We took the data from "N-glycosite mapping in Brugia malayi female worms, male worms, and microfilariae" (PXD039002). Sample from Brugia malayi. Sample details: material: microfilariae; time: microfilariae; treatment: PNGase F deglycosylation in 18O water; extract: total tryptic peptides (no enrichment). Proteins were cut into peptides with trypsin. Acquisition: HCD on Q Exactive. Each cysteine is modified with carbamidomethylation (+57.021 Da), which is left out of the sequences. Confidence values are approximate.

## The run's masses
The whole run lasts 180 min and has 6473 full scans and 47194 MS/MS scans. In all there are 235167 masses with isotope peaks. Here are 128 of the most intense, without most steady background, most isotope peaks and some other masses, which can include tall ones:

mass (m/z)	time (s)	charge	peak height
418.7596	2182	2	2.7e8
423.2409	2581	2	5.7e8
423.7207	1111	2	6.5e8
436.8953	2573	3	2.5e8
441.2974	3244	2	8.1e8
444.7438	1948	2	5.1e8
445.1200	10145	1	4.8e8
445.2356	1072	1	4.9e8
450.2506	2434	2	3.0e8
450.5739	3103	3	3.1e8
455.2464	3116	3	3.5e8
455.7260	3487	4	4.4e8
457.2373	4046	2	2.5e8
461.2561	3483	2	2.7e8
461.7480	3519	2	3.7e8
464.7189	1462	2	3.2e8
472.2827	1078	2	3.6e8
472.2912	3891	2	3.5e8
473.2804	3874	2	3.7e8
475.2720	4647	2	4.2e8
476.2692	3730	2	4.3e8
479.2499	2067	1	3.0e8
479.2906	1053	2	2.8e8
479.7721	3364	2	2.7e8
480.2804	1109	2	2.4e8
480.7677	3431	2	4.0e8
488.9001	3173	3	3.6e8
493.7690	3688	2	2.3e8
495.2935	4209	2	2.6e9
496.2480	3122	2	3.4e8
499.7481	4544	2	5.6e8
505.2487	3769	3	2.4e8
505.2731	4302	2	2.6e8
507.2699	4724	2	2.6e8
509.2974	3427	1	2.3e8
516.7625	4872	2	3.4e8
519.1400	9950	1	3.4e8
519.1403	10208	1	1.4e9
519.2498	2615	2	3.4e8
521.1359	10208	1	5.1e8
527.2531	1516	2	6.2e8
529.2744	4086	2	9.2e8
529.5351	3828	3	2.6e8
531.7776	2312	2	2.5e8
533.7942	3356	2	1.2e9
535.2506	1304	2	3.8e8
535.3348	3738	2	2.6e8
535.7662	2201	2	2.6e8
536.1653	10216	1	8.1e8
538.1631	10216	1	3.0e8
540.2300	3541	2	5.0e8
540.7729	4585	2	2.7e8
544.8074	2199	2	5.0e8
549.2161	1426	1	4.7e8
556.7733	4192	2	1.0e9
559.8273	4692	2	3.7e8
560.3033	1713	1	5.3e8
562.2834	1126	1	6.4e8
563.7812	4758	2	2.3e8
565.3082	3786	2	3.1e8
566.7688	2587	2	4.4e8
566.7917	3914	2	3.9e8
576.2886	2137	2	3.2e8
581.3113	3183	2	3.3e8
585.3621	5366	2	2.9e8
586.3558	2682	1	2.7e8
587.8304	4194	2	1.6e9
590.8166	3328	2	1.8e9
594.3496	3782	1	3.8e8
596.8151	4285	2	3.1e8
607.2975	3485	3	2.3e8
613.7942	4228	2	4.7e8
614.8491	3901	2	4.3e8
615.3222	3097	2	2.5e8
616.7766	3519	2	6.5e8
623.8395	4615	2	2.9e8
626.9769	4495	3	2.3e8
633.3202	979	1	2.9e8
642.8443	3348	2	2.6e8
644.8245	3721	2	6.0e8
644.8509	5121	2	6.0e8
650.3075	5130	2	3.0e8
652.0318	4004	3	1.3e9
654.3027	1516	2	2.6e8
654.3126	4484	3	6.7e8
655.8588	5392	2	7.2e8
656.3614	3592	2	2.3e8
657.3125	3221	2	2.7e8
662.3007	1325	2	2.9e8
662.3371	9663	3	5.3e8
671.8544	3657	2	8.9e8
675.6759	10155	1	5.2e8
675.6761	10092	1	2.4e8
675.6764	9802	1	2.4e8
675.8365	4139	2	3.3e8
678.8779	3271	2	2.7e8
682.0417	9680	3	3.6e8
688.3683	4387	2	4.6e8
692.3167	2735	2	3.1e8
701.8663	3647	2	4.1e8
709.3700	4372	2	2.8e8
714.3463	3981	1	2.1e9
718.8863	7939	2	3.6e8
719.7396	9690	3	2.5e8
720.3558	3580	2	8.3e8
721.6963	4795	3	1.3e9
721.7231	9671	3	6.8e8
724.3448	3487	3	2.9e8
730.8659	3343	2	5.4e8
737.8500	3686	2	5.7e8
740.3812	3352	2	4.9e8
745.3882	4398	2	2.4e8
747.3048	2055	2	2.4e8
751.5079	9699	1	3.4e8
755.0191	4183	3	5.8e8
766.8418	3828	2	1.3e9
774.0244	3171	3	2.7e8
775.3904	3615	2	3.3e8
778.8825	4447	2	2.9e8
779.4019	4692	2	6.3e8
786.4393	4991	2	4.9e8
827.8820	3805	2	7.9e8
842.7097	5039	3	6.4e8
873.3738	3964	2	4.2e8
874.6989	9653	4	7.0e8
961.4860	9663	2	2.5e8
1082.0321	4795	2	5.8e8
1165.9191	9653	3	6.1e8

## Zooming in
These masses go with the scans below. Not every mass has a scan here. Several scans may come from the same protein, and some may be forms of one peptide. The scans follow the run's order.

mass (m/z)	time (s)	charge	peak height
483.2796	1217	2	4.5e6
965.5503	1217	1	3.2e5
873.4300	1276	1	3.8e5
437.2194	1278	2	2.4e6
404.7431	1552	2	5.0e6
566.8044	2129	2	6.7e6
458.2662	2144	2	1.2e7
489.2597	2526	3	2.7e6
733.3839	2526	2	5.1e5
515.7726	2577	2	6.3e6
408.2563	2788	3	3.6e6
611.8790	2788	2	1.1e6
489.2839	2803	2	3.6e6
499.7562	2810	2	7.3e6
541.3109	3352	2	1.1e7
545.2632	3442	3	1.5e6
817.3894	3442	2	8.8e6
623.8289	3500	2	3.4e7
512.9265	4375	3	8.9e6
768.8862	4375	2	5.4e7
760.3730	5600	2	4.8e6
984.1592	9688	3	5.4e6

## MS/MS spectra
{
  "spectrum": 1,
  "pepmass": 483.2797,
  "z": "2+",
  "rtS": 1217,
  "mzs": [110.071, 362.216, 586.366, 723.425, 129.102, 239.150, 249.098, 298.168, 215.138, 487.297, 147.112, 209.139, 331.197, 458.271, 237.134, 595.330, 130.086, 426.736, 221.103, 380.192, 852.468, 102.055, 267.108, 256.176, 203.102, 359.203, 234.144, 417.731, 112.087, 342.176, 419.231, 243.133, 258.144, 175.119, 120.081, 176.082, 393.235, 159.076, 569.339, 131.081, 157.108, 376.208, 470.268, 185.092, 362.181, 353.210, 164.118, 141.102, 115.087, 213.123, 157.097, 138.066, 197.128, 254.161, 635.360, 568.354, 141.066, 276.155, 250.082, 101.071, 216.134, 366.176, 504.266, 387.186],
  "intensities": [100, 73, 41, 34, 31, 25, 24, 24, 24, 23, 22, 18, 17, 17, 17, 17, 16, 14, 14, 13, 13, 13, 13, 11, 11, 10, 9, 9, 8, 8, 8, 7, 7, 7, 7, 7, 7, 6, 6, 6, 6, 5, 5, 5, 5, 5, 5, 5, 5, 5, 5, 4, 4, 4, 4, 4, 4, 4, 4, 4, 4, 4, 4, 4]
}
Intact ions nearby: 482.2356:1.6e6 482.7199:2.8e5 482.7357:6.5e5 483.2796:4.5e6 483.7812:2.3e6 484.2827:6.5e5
Likeliest peptide: IEHVRPSK
Estimated confidence: 99%
Not ruled out: none close
Labelled peaks: 102.06 imm E; 110.07 imm H; 112.09 imm R-17; 129.10 y1-18; 130.09 y1-17; 147.11 y1; 157.10 int. PS-28; 185.09 int. PS; 209.14 int. HV-28; 215.14 a2; 216.13 y2-18; 234.14 y2; 237.13 int. HV; 243.13 b2; 249.10 int. EH-18; 254.16 int. RP; 256.18 int. VR; 267.11 int. EH; 331.20 y3; 353.21 y6-18(2+); 362.18 b3-18; 362.22 y6(2+); 366.18 int. EHV; 380.19 b3; 393.24 int. HVR; 417.73 y7-18(2+); 426.74 y7(2+); 470.27 y4-17; 487.30 y4; 568.35 y5-18; 569.34 y5-17; 586.37 y5; 635.36 b5; 723.43 y6; 852.47 y7

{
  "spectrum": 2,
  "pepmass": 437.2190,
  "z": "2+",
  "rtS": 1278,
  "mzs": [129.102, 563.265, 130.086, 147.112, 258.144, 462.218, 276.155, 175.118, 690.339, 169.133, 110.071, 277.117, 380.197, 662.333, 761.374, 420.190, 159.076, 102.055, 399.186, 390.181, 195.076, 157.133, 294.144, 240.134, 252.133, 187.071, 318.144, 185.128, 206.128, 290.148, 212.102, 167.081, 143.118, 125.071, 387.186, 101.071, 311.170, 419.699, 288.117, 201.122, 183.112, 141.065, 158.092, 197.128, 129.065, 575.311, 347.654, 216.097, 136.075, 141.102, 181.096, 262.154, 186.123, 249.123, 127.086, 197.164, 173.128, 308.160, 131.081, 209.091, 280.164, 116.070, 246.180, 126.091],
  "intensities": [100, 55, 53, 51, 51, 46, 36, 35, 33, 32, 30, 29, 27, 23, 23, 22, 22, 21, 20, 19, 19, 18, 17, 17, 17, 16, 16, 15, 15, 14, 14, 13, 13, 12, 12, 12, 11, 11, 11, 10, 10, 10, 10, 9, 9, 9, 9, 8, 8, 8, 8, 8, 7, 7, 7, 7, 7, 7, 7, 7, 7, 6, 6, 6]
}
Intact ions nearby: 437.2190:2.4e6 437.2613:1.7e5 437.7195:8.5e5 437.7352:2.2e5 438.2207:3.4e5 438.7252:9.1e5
Likeliest peptide: NPVTGEEK
Estimated confidence: 99%
Not ruled out: none close
Labelled peaks: 102.06 imm E; 129.10 y1-18; 130.09 y1-17; 147.11 y1; 195.08 b2-17; 212.10 b2; 258.14 y2-18; 276.16 y2; 288.12 int. TGE; 294.14 b3-17; 311.17 b3; 380.20 y7(2+); 387.19 y3-18; 462.22 y4; 563.27 y5; 662.33 y6

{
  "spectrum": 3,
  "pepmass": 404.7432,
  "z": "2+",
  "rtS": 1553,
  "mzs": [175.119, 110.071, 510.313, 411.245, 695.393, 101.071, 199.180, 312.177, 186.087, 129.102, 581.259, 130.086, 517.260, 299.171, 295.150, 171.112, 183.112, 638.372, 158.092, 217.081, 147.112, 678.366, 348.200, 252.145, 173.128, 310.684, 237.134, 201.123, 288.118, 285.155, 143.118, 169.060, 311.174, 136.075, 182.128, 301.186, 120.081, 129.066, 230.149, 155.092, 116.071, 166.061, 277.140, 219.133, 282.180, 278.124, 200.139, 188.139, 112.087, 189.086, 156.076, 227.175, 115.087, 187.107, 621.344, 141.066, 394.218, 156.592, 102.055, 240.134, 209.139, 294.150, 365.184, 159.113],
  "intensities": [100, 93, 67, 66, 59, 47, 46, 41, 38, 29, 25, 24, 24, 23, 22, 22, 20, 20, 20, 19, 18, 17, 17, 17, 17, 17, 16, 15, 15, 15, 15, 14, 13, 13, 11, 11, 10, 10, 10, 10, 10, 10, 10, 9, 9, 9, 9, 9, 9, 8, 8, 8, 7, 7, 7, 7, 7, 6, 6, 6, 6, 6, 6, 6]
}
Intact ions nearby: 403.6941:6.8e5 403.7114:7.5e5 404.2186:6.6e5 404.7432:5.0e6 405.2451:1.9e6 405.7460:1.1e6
Likeliest peptide: LGQVVHR
Estimated confidence: 99%
Not ruled out: none close
Labelled peaks: 101.07 imm Q; 110.07 imm H; 112.09 imm R-17; 143.12 a2; 158.09 y1-17; 171.11 b2; 175.12 y1; 186.09 int. GQ; 209.14 int. VH-28; 237.13 int. VH; 285.16 int. GQV; 295.15 y2-17; 299.17 b3; 311.17 y5-17(2+); 312.18 y2; 348.20 y6(2+); 394.22 y3-17; 411.25 y3; 510.31 y4; 621.34 y5-17; 638.37 y5; 678.37 y6-17; 695.39 y6

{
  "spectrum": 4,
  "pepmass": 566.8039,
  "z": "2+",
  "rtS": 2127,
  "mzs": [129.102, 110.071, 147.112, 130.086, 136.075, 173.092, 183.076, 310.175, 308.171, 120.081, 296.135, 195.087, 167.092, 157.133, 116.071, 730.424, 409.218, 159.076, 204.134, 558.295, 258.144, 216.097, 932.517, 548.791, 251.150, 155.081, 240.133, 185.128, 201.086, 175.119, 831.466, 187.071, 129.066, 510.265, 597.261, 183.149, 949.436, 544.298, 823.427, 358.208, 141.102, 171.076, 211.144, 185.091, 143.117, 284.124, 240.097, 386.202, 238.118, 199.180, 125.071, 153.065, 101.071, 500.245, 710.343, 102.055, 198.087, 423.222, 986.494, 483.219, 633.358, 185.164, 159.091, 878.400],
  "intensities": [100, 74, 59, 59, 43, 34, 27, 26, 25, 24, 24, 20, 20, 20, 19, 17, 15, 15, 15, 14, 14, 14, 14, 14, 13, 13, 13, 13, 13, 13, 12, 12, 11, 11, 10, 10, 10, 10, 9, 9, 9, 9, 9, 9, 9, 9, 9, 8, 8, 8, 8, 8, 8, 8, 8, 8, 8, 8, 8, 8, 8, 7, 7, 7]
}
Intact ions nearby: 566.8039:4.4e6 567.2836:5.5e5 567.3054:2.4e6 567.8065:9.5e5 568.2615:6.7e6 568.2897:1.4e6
Likeliest peptide: KEQNPLFEK
Estimated confidence: 98%
Not ruled out: none close
Labelled peaks: 101.07 imm Q; 102.06 imm E; 120.08 imm F; 129.10 y1-18; 130.09 y1-17; 147.11 y1; 240.13 b2-18; 258.14 b2; 358.21 a3; 386.20 b3; 423.22 y3; 483.22 b4-17; 500.25 b4; 633.36 y5; 986.49 b8

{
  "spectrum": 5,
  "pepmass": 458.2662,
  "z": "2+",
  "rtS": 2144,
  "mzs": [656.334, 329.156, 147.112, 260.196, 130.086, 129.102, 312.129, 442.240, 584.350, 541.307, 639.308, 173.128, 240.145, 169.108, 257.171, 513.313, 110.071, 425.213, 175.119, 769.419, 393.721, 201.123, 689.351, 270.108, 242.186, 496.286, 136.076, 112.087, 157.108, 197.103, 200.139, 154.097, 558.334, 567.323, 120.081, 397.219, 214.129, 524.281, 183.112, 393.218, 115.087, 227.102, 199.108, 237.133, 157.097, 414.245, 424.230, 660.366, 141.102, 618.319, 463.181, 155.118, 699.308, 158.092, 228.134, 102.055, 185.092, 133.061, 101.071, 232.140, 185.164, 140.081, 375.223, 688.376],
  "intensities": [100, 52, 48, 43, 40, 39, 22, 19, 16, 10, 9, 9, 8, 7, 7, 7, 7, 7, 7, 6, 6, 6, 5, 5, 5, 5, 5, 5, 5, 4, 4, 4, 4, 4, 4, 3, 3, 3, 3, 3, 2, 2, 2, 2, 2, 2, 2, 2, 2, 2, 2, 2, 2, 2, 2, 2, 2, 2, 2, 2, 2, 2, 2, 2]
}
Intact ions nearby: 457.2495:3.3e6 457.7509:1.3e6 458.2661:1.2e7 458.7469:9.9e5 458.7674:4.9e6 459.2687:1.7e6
Likeliest peptide: RGDIVDIK
Estimated confidence: 99%
Not ruled out: none close
Labelled peaks: 112.09 imm R-17; 129.10 y1-18; 130.09 y1-17; 147.11 y1; 197.10 b2-17; 214.13 b2; 242.19 y2-18; 260.20 y2; 312.13 b3-17; 329.16 b3; 375.22 y3; 414.25 a4; 424.23 b4-18; 425.21 b4-17; 442.24 b4; 513.31 a5; 524.28 b5-17; 541.31 b5; 639.31 b6-17; 656.33 b6; 769.42 b7

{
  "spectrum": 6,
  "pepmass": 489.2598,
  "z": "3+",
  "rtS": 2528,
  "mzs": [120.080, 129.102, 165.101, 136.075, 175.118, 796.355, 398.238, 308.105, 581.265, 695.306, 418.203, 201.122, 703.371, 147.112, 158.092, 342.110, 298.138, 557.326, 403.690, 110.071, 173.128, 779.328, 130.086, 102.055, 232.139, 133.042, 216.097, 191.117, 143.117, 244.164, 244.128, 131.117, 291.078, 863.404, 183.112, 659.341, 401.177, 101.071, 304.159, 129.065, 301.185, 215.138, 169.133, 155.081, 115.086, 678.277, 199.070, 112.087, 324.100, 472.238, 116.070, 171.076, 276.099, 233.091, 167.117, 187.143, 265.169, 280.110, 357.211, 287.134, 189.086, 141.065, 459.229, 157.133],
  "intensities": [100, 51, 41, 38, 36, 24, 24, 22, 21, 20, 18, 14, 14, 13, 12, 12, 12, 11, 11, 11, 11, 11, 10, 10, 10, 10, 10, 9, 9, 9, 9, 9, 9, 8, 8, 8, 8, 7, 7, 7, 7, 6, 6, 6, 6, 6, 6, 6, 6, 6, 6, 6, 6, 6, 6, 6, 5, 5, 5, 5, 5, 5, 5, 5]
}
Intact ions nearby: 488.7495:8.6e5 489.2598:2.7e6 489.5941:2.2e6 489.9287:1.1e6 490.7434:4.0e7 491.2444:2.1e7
Likeliest peptide: LKDTVITNYNER
Estimated confidence: 98%
Not ruled out: none close
Labelled peaks: 102.06 imm E; 112.09 imm R-17; 136.08 imm Y; 158.09 y1-17; 175.12 y1; 287.13 y2-17; 304.16 y2; 357.21 b3; 401.18 y3-17; 418.20 y3; 557.33 b5; 581.27 y4; 678.28 y5-17; 695.31 y5; 779.33 y6-17; 796.36 y6

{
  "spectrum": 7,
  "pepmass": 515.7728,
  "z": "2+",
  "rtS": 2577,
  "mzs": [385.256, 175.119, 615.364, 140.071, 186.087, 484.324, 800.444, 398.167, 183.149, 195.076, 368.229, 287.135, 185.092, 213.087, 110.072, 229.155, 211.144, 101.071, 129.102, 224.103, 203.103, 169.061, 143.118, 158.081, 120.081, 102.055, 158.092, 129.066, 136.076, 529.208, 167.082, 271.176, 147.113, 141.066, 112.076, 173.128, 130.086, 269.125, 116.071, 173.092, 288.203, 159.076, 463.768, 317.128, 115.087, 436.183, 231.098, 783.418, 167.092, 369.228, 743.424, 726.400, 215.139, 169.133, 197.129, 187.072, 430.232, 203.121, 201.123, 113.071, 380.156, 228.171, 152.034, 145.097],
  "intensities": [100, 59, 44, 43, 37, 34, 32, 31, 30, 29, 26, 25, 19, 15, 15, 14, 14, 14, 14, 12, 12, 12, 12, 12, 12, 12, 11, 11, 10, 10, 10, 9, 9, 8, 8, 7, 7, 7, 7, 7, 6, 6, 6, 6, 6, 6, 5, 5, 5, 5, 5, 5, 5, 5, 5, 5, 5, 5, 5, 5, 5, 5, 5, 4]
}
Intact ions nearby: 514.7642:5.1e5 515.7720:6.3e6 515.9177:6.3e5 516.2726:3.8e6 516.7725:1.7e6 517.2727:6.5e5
Likeliest peptide: ETGQMVPIR
Estimated confidence: 99%
Not ruled out: none close
Labelled peaks: 101.07 imm Q; 102.06 a1; 141.07 int. TG-18; 158.09 y1-17; 159.08 int. TG; 169.13 int. VP-28; 175.12 y1; 183.15 int. PI-28; 186.09 int. GQ; 197.13 int. VP; 203.10 a2; 211.14 int. PI; 213.09 b2-18; 231.10 b2; 269.13 int. TGQ-18; 271.18 y2-17; 287.14 int. TGQ; 288.20 y2; 317.13 int. GQM; 368.23 y3-17; 385.26 y3; 398.17 b4-18; 484.32 y4; 529.21 b5-18; 615.36 y5; 726.40 y6-17; 743.42 y6; 783.42 y7-17; 800.44 y7

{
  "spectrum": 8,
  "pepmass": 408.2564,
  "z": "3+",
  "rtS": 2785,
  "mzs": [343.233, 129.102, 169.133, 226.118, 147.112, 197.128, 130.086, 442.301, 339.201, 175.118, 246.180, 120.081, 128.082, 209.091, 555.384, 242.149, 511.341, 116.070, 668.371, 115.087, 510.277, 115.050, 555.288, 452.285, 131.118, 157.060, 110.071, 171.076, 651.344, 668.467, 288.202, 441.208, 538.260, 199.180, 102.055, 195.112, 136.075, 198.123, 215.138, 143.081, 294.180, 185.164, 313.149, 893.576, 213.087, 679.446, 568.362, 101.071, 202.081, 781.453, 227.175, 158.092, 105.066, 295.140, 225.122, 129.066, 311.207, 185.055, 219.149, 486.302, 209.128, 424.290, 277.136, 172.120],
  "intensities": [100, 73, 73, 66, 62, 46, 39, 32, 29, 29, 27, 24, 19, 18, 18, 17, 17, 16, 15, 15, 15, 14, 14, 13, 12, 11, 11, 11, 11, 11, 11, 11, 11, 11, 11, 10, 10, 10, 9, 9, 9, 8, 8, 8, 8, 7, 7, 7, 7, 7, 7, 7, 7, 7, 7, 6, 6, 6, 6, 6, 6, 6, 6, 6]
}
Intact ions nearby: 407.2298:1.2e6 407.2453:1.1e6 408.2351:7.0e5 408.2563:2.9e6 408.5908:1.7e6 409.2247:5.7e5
Likeliest peptide: SNKPQLLVPVK
Estimated confidence: 99%
Not ruled out: none close
Labelled peaks: 101.07 imm Q; 129.10 y1-18; 130.09 y1-17; 147.11 y1; 172.12 y3(2+); 185.06 b2-17; 202.08 b2; 246.18 y2; 313.15 b3-17; 339.20 int. PQL; 343.23 y3; 424.29 y4-18; 442.30 y4; 452.29 int. PQLL; 511.34 y9(2+); 538.26 b5-17; 555.29 b5; 555.38 y5; 568.36 y10(2+); 651.34 b6-17; 668.37 b6; 668.47 y6; 781.45 b7; 893.58 y8

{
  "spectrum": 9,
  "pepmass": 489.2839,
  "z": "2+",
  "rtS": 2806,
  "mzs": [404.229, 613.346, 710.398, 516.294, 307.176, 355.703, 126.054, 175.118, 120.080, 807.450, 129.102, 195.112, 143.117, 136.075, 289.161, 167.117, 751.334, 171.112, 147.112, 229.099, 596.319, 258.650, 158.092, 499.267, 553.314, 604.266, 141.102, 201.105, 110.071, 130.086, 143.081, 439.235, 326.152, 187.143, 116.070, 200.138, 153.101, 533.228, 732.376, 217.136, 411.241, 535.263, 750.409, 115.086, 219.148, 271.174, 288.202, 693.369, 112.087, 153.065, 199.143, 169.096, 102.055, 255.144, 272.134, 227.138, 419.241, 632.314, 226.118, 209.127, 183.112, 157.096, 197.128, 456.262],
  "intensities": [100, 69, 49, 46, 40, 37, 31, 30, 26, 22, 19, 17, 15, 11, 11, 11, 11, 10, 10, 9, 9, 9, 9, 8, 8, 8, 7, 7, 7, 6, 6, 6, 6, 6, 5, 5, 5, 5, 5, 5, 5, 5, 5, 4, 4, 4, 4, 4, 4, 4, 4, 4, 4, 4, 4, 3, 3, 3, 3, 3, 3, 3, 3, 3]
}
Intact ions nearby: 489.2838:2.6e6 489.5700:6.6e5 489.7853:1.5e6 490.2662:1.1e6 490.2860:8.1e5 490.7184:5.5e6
Likeliest peptide: VAPPPPMIR
Estimated confidence: 99%
Not ruled out: none close
Labelled peaks: 112.09 imm R-17; 141.10 int. AP-28; 143.12 a2; 153.10 b2-18; 158.09 y1-17; 167.12 int. PP-28; 169.10 int. AP; 171.11 b2; 175.12 y1; 195.11 int. PP; 201.11 int. PM-28; 229.10 int. PM; 258.65 y4(2+); 271.17 y2-17; 288.20 y2; 307.18 y5(2+); 326.15 int. PPM; 355.70 y6(2+); 404.23 y7(2+); 419.24 y3; 439.24 int. PPMI; 499.27 y4-17; 516.29 y4; 596.32 y5-17; 613.35 y5; 693.37 y6-17; 710.40 y6; 807.45 y7

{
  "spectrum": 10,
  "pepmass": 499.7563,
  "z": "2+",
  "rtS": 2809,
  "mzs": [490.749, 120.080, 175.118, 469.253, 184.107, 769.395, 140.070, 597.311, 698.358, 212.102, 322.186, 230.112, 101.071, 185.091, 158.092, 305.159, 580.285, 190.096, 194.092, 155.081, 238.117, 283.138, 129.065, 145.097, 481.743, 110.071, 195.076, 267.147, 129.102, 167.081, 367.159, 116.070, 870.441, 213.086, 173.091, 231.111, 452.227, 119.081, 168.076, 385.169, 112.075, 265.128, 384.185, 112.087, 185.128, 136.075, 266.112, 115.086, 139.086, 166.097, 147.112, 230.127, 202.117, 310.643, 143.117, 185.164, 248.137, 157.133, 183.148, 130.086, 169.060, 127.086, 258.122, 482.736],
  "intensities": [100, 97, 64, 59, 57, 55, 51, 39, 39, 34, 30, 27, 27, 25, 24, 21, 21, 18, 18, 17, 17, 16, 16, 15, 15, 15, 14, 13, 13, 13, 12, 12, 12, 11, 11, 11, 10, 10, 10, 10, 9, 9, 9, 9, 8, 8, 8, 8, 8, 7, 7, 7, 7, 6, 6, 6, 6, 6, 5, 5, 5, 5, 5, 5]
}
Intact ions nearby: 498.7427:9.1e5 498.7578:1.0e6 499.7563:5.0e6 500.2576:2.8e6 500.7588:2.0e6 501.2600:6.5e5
Likeliest peptide: QTATQFFR
Estimated confidence: 99%
Not ruled out: none close
Labelled peaks: 101.07 a1; 112.09 imm R-17; 120.08 imm F; 145.10 int. TA-28; 155.08 int. TA-18; 158.09 y1-17; 173.09 int. TA; 175.12 y1; 202.12 a2; 212.10 b2-18; 213.09 b2-17; 230.11 b2; 283.14 b3-18; 305.16 y2-17; 322.19 y2; 384.19 b4-18; 385.17 b4-17; 452.23 y3-17; 469.25 y3; 490.75 precursor-18(2+); 580.29 y4-17; 597.31 y4; 698.36 y5; 769.40 y6; 870.44 y7

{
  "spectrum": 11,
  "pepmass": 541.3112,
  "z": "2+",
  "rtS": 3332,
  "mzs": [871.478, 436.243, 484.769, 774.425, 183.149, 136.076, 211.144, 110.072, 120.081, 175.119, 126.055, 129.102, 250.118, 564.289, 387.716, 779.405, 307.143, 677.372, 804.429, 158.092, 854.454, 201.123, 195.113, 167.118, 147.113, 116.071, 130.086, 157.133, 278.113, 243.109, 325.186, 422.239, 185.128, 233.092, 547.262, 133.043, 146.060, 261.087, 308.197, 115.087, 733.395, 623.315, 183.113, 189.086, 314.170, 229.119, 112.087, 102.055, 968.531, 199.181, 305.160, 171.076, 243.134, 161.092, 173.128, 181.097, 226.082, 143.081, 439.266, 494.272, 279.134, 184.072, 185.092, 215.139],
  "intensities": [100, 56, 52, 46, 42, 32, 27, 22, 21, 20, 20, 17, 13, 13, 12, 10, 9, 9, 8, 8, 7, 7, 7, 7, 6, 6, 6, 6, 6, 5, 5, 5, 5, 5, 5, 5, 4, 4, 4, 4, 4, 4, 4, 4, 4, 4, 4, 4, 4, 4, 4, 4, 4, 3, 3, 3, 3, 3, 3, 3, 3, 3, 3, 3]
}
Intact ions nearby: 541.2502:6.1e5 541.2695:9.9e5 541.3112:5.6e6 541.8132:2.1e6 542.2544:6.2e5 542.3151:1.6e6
Likeliest peptide: IPPPINQFR
Estimated confidence: 99%
Not ruled out: none close
Labelled peaks: 112.09 imm R-17; 120.08 imm F; 158.09 y1-17; 167.12 int. PP-28; 175.12 y1; 183.15 a2; 195.11 int. PP; 211.14 b2; 243.11 int. NQ; 305.16 y2-17; 308.20 b3; 325.19 int. PIN; 387.72 y6(2+); 422.24 int. PPIN; 436.24 y7(2+); 484.77 y8(2+); 547.26 y4-17; 564.29 y4; 677.37 y5; 774.43 y6; 854.45 y7-17; 871.48 y7; 968.53 y8

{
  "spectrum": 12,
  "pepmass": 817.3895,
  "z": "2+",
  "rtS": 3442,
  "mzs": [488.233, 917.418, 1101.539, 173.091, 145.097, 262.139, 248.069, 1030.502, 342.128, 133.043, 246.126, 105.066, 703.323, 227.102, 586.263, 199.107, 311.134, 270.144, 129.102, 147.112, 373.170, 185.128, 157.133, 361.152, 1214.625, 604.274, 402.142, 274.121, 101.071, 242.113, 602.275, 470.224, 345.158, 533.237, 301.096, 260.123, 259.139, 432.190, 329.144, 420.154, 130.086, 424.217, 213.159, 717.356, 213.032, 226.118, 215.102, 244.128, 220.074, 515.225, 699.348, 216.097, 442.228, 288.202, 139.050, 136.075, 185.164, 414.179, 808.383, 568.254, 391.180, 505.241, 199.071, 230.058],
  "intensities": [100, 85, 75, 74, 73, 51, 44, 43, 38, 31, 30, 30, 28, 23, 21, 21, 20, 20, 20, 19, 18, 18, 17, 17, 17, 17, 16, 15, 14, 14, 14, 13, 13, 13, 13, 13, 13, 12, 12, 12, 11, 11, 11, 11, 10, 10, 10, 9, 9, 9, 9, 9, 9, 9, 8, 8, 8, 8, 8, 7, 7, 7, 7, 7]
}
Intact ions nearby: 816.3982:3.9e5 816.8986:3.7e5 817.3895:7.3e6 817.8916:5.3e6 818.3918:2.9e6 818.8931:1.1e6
Likeliest peptide: TASCIAIVDTNPEDK
Estimated confidence: 99%
Not ruled out: none close
Labelled peaks: 129.10 y1-18; 130.09 y1-17; 133.04 imm C(cam); 145.10 a2; 147.11 y1; 157.13 int. IA-28; 173.09 b2; 185.13 int. IA; 185.16 int. IV-28; 199.11 int. PE-28; 213.16 int. IV; 215.10 int. VD; 216.10 int. TN; 220.07 int. SC-28; 227.10 int. PE; 230.06 int. SC-18; 242.11 b3-18; 244.13 y2-18; 246.13 int. CI-28; 248.07 int. SC; 260.12 b3; 262.14 y2; 274.12 int. CI; 342.13 int. PED; 345.16 int. CIA; 361.15 int. SCI; 373.17 y3-18; 391.18 y3; 402.14 b4-18; 420.15 b4; 432.19 int. ASCI; 470.22 y4-18; 488.23 y4; 505.24 a5; 515.23 b5-18; 533.24 b5; 586.26 b6-18; 602.28 y5; 604.27 b6; 699.35 b7-18; 703.32 y6; 717.36 b7; 808.38 precursor-18(2+); 917.42 y8; 1030.50 y9; 1101.54 y10; 1214.63 y11

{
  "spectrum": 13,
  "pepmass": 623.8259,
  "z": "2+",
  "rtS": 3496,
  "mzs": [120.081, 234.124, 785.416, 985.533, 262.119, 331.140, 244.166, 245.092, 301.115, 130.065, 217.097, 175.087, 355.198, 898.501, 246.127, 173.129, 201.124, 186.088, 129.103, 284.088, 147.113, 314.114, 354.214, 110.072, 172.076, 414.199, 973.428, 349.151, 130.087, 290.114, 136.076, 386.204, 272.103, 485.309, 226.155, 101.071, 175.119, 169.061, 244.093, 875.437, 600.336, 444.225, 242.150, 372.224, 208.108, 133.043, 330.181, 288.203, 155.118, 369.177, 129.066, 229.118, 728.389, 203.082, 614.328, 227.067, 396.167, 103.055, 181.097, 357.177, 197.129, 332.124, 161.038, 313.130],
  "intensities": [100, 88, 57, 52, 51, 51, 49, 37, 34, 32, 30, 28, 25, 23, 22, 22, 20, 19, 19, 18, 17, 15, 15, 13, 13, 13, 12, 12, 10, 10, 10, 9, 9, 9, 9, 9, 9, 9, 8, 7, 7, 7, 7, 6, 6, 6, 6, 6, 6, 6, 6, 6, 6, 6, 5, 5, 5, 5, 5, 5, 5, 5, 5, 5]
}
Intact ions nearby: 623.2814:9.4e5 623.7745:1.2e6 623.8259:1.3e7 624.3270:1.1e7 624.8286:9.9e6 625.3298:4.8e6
Likeliest peptide: NFSIGQDIQPK
Estimated confidence: 99%
Not ruled out: none close
Labelled peaks: 101.07 imm Q; 120.08 imm F; 129.10 y1-18; 130.09 y1-17; 147.11 y1; 173.13 int. SI-28; 186.09 int. GQ; 201.12 int. SI; 226.16 y2-18; 229.12 int. DI; 234.12 a2; 242.15 int. IQ; 244.09 int. QD; 244.17 y2; 245.09 b2-17; 262.12 b2; 301.12 int. GQD; 331.14 b3-18; 332.12 b3-17; 349.15 b3; 354.21 y3-18; 355.20 y3-17; 357.18 int. QDI; 372.22 y3; 386.20 int. SIGQ; 414.20 int. IGQD; 444.23 b4-18; 485.31 y4; 600.34 y5; 728.39 y6; 785.42 y7; 898.50 y8; 985.53 y9

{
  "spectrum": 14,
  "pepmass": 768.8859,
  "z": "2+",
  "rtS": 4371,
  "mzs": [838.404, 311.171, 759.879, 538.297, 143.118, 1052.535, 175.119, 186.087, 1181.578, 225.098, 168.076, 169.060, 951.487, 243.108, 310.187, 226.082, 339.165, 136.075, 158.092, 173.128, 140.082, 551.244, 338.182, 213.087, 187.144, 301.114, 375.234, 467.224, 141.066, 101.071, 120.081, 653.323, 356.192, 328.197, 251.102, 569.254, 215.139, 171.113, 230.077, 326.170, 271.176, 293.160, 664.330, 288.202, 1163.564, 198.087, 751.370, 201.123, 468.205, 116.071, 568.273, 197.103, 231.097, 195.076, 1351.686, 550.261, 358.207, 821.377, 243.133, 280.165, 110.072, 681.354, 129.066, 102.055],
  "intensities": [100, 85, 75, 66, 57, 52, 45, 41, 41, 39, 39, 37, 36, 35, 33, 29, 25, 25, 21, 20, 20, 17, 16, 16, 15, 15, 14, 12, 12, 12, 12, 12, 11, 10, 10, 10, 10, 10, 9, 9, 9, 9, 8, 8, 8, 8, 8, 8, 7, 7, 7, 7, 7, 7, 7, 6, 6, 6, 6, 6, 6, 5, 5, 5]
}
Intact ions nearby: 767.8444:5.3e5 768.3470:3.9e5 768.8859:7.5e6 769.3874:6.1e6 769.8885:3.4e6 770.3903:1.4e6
Likeliest peptide: QGGIETIANDYSLR
Estimated confidence: 99%
Not ruled out: none close
Labelled peaks: 101.07 a1; 102.06 imm E; 136.08 imm Y; 143.12 int. GI-28; 158.09 a2; 168.08 b2-18; 169.06 b2-17; 171.11 int. GI; 173.13 int. SL-28; 175.12 y1; 186.09 b2; 187.14 int. TI-28; 201.12 int. SL; 213.09 int. ET-18; 215.14 int. TI; 225.10 b3-18; 226.08 b3-17; 230.08 int. ND; 231.10 int. ET; 243.11 b3; 243.13 int. IE; 251.10 int. YS; 271.18 y2-17; 288.20 y2; 301.11 int. AND; 328.20 a4; 338.18 b4-18; 339.17 b4-17; 356.19 b4; 358.21 y3-17; 375.23 y3; 467.22 b5-18; 468.21 b5-17; 538.30 y4; 568.27 b6-18; 569.25 b6-17; 653.32 y5; 681.35 b7-18; 759.88 precursor-18(2+); 821.38 y7-17; 838.40 y7; 951.49 y8; 1052.54 y9; 1163.56 y10-18; 1181.58 y10; 1351.69 y12

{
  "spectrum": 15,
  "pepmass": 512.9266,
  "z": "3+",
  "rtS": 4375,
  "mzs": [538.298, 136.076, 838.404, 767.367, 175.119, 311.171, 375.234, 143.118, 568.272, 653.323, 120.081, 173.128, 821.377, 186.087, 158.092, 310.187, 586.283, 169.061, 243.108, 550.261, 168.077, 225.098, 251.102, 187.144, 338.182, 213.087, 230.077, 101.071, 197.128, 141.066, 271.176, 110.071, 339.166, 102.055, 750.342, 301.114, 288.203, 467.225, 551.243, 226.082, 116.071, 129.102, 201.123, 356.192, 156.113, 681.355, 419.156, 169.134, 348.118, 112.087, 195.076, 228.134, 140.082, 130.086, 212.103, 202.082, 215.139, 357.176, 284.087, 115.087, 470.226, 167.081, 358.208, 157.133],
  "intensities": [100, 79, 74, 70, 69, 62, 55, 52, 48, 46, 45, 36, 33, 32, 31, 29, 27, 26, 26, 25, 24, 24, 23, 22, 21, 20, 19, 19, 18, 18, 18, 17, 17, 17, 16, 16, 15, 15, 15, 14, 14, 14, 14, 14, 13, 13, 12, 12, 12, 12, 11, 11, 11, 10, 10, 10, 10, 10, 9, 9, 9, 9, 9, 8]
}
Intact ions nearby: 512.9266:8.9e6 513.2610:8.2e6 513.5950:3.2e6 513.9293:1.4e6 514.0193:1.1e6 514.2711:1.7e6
The same neutral mass as scan 14, at another charge and at about the same time. Shared peaks include scan 14's b3, b4, y1, y2, y3, y4, y5 and y7.
Likeliest peptide: QGGIETIANDYSLR
Estimated confidence: 99%
Not ruled out: none close
Labelled peaks: 101.07 a1; 102.06 imm E; 112.09 imm R-17; 136.08 imm Y; 158.09 a2; 168.08 b2-18; 169.06 b2-17; 173.13 int. SL-28; 175.12 y1; 186.09 b2; 187.14 int. TI-28; 197.13 int. TI-18; 201.12 int. SL; 202.08 int. ND-28; 215.14 int. TI; 225.10 b3-18; 226.08 b3-17; 228.13 int. GGI; 230.08 int. ND; 243.11 b3; 251.10 int. YS; 271.18 y2-17; 288.20 y2; 301.11 int. AND; 338.18 b4-18; 339.17 b4-17; 356.19 b4; 357.18 int. GGIE; 358.21 y3-17; 375.23 y3; 467.23 b5-18; 538.30 y4; 568.27 b6-18; 586.28 b6; 653.32 y5; 681.36 b7-18; 750.34 y6-17; 767.37 y6; 821.38 y7-17; 838.40 y7

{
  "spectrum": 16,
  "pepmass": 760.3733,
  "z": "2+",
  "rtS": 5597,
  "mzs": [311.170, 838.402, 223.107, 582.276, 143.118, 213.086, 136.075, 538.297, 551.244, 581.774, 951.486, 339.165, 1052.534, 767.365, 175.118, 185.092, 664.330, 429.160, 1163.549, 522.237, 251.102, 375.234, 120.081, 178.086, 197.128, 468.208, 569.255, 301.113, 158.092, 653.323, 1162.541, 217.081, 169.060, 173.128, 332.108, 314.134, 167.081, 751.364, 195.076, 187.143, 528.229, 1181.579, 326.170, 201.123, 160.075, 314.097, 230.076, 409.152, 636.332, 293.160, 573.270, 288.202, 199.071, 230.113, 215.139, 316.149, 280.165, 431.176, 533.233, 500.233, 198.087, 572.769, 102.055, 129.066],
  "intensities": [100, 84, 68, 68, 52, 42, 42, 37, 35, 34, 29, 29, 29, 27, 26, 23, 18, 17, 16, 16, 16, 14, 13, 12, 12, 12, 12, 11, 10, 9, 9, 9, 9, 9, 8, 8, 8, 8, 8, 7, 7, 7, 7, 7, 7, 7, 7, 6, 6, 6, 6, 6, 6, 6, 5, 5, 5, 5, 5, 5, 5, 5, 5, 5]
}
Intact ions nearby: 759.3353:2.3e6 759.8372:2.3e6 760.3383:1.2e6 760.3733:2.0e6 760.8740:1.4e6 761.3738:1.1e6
Against scan 14, this peptide measures about 17.03 Da lighter. Recurring here: scan 14's y2, y3, y4, y5, y7, y8, y9 and y10. Moved by the same mass: scan 14's b2 to 169.06, b4 to 339.17.
Likeliest peptide: [-17.0265]-QGGIETIANDYSLR
Estimated confidence: 99%
Not ruled out: none close
Labelled peaks: 102.06 imm E; 136.08 imm Y; 158.09 y1-17; 169.06 b2; 173.13 int. SL-28; 175.12 y1; 187.14 int. TI-28; 197.13 int. TI-18; 198.09 a3; 201.12 int. SL; 215.14 int. TI; 223.11 int. YS-28; 230.08 int. ND; 251.10 int. YS; 288.20 y2; 301.11 int. AND; 311.17 a4; 339.17 b4; 375.23 y3; 468.21 b5; 538.30 y4; 551.24 b6-18; 569.26 b6; 653.32 y5; 664.33 b7-18; 751.36 precursor-18(2+); 767.37 y6; 838.40 y7; 951.49 y8; 1052.53 y9; 1181.58 y10

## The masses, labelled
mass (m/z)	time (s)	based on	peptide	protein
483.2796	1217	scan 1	IEHVRPSK	bma-rpl-21
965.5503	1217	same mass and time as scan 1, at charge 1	IEHVRPSK	bma-rpl-21
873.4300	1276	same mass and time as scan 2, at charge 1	NPVTGEEK	bma-erfa-1
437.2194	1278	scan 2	NPVTGEEK	bma-erfa-1
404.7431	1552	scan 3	LGQVVHR	bma-rpl-7a.3
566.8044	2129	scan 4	KEQNPLFEK	bma-rpl-7a.3
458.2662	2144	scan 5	RGDIVDIK	bma-rpl-21
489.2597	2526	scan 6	LKDTVITNYNER	bma-rpl-7a.3
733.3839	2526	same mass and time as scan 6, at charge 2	LKDTVITNYNER	bma-rpl-7a.3
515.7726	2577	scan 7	ETGQMVPIR	bma-rpl-21
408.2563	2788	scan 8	SNKPQLLVPVK	bma-rpl-21
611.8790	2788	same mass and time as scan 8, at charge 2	SNKPQLLVPVK	bma-rpl-21
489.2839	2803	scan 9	VAPPPPMIR	bma-rpl-7a.3
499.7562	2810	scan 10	QTATQFFR	bma-rpl-7a.3
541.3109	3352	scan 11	IPPPINQFR	bma-rpl-7a.3
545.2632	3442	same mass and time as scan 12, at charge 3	TASCIAIVDTNPEDK	bma-rpl-7a.3
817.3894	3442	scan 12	TASCIAIVDTNPEDK	bma-rpl-7a.3
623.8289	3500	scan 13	NFSIGQDIQPK	bma-rpl-7a.3
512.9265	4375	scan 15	QGGIETIANDYSLR	bma-hsp-110
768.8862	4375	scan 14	QGGIETIANDYSLR	bma-hsp-110
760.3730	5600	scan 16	[-17.0265]-QGGIETIANDYSLR	bma-hsp-110
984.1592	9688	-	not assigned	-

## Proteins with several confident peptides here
- Scans 1, 5, 7 and 8: 4 peptides of Large ribosomal subunit protein eL21 (bma-rpl-21, A0A0K0J4W6). These scans cover residues 36-43, 93-100, 121-129 and 145-155 of its 160 residues.
- Scans 3, 4, 6, 9, 10, 11, 12 and 13: 8 peptides of 60S ribosomal protein L7a (bma-rpl-7a.3, A0A1P6CFB8). These scans cover residues 11-19, 26-34, 38-48, 76-84, 90-97, 190-196, 198-212 and 218-229 of its 265 residues.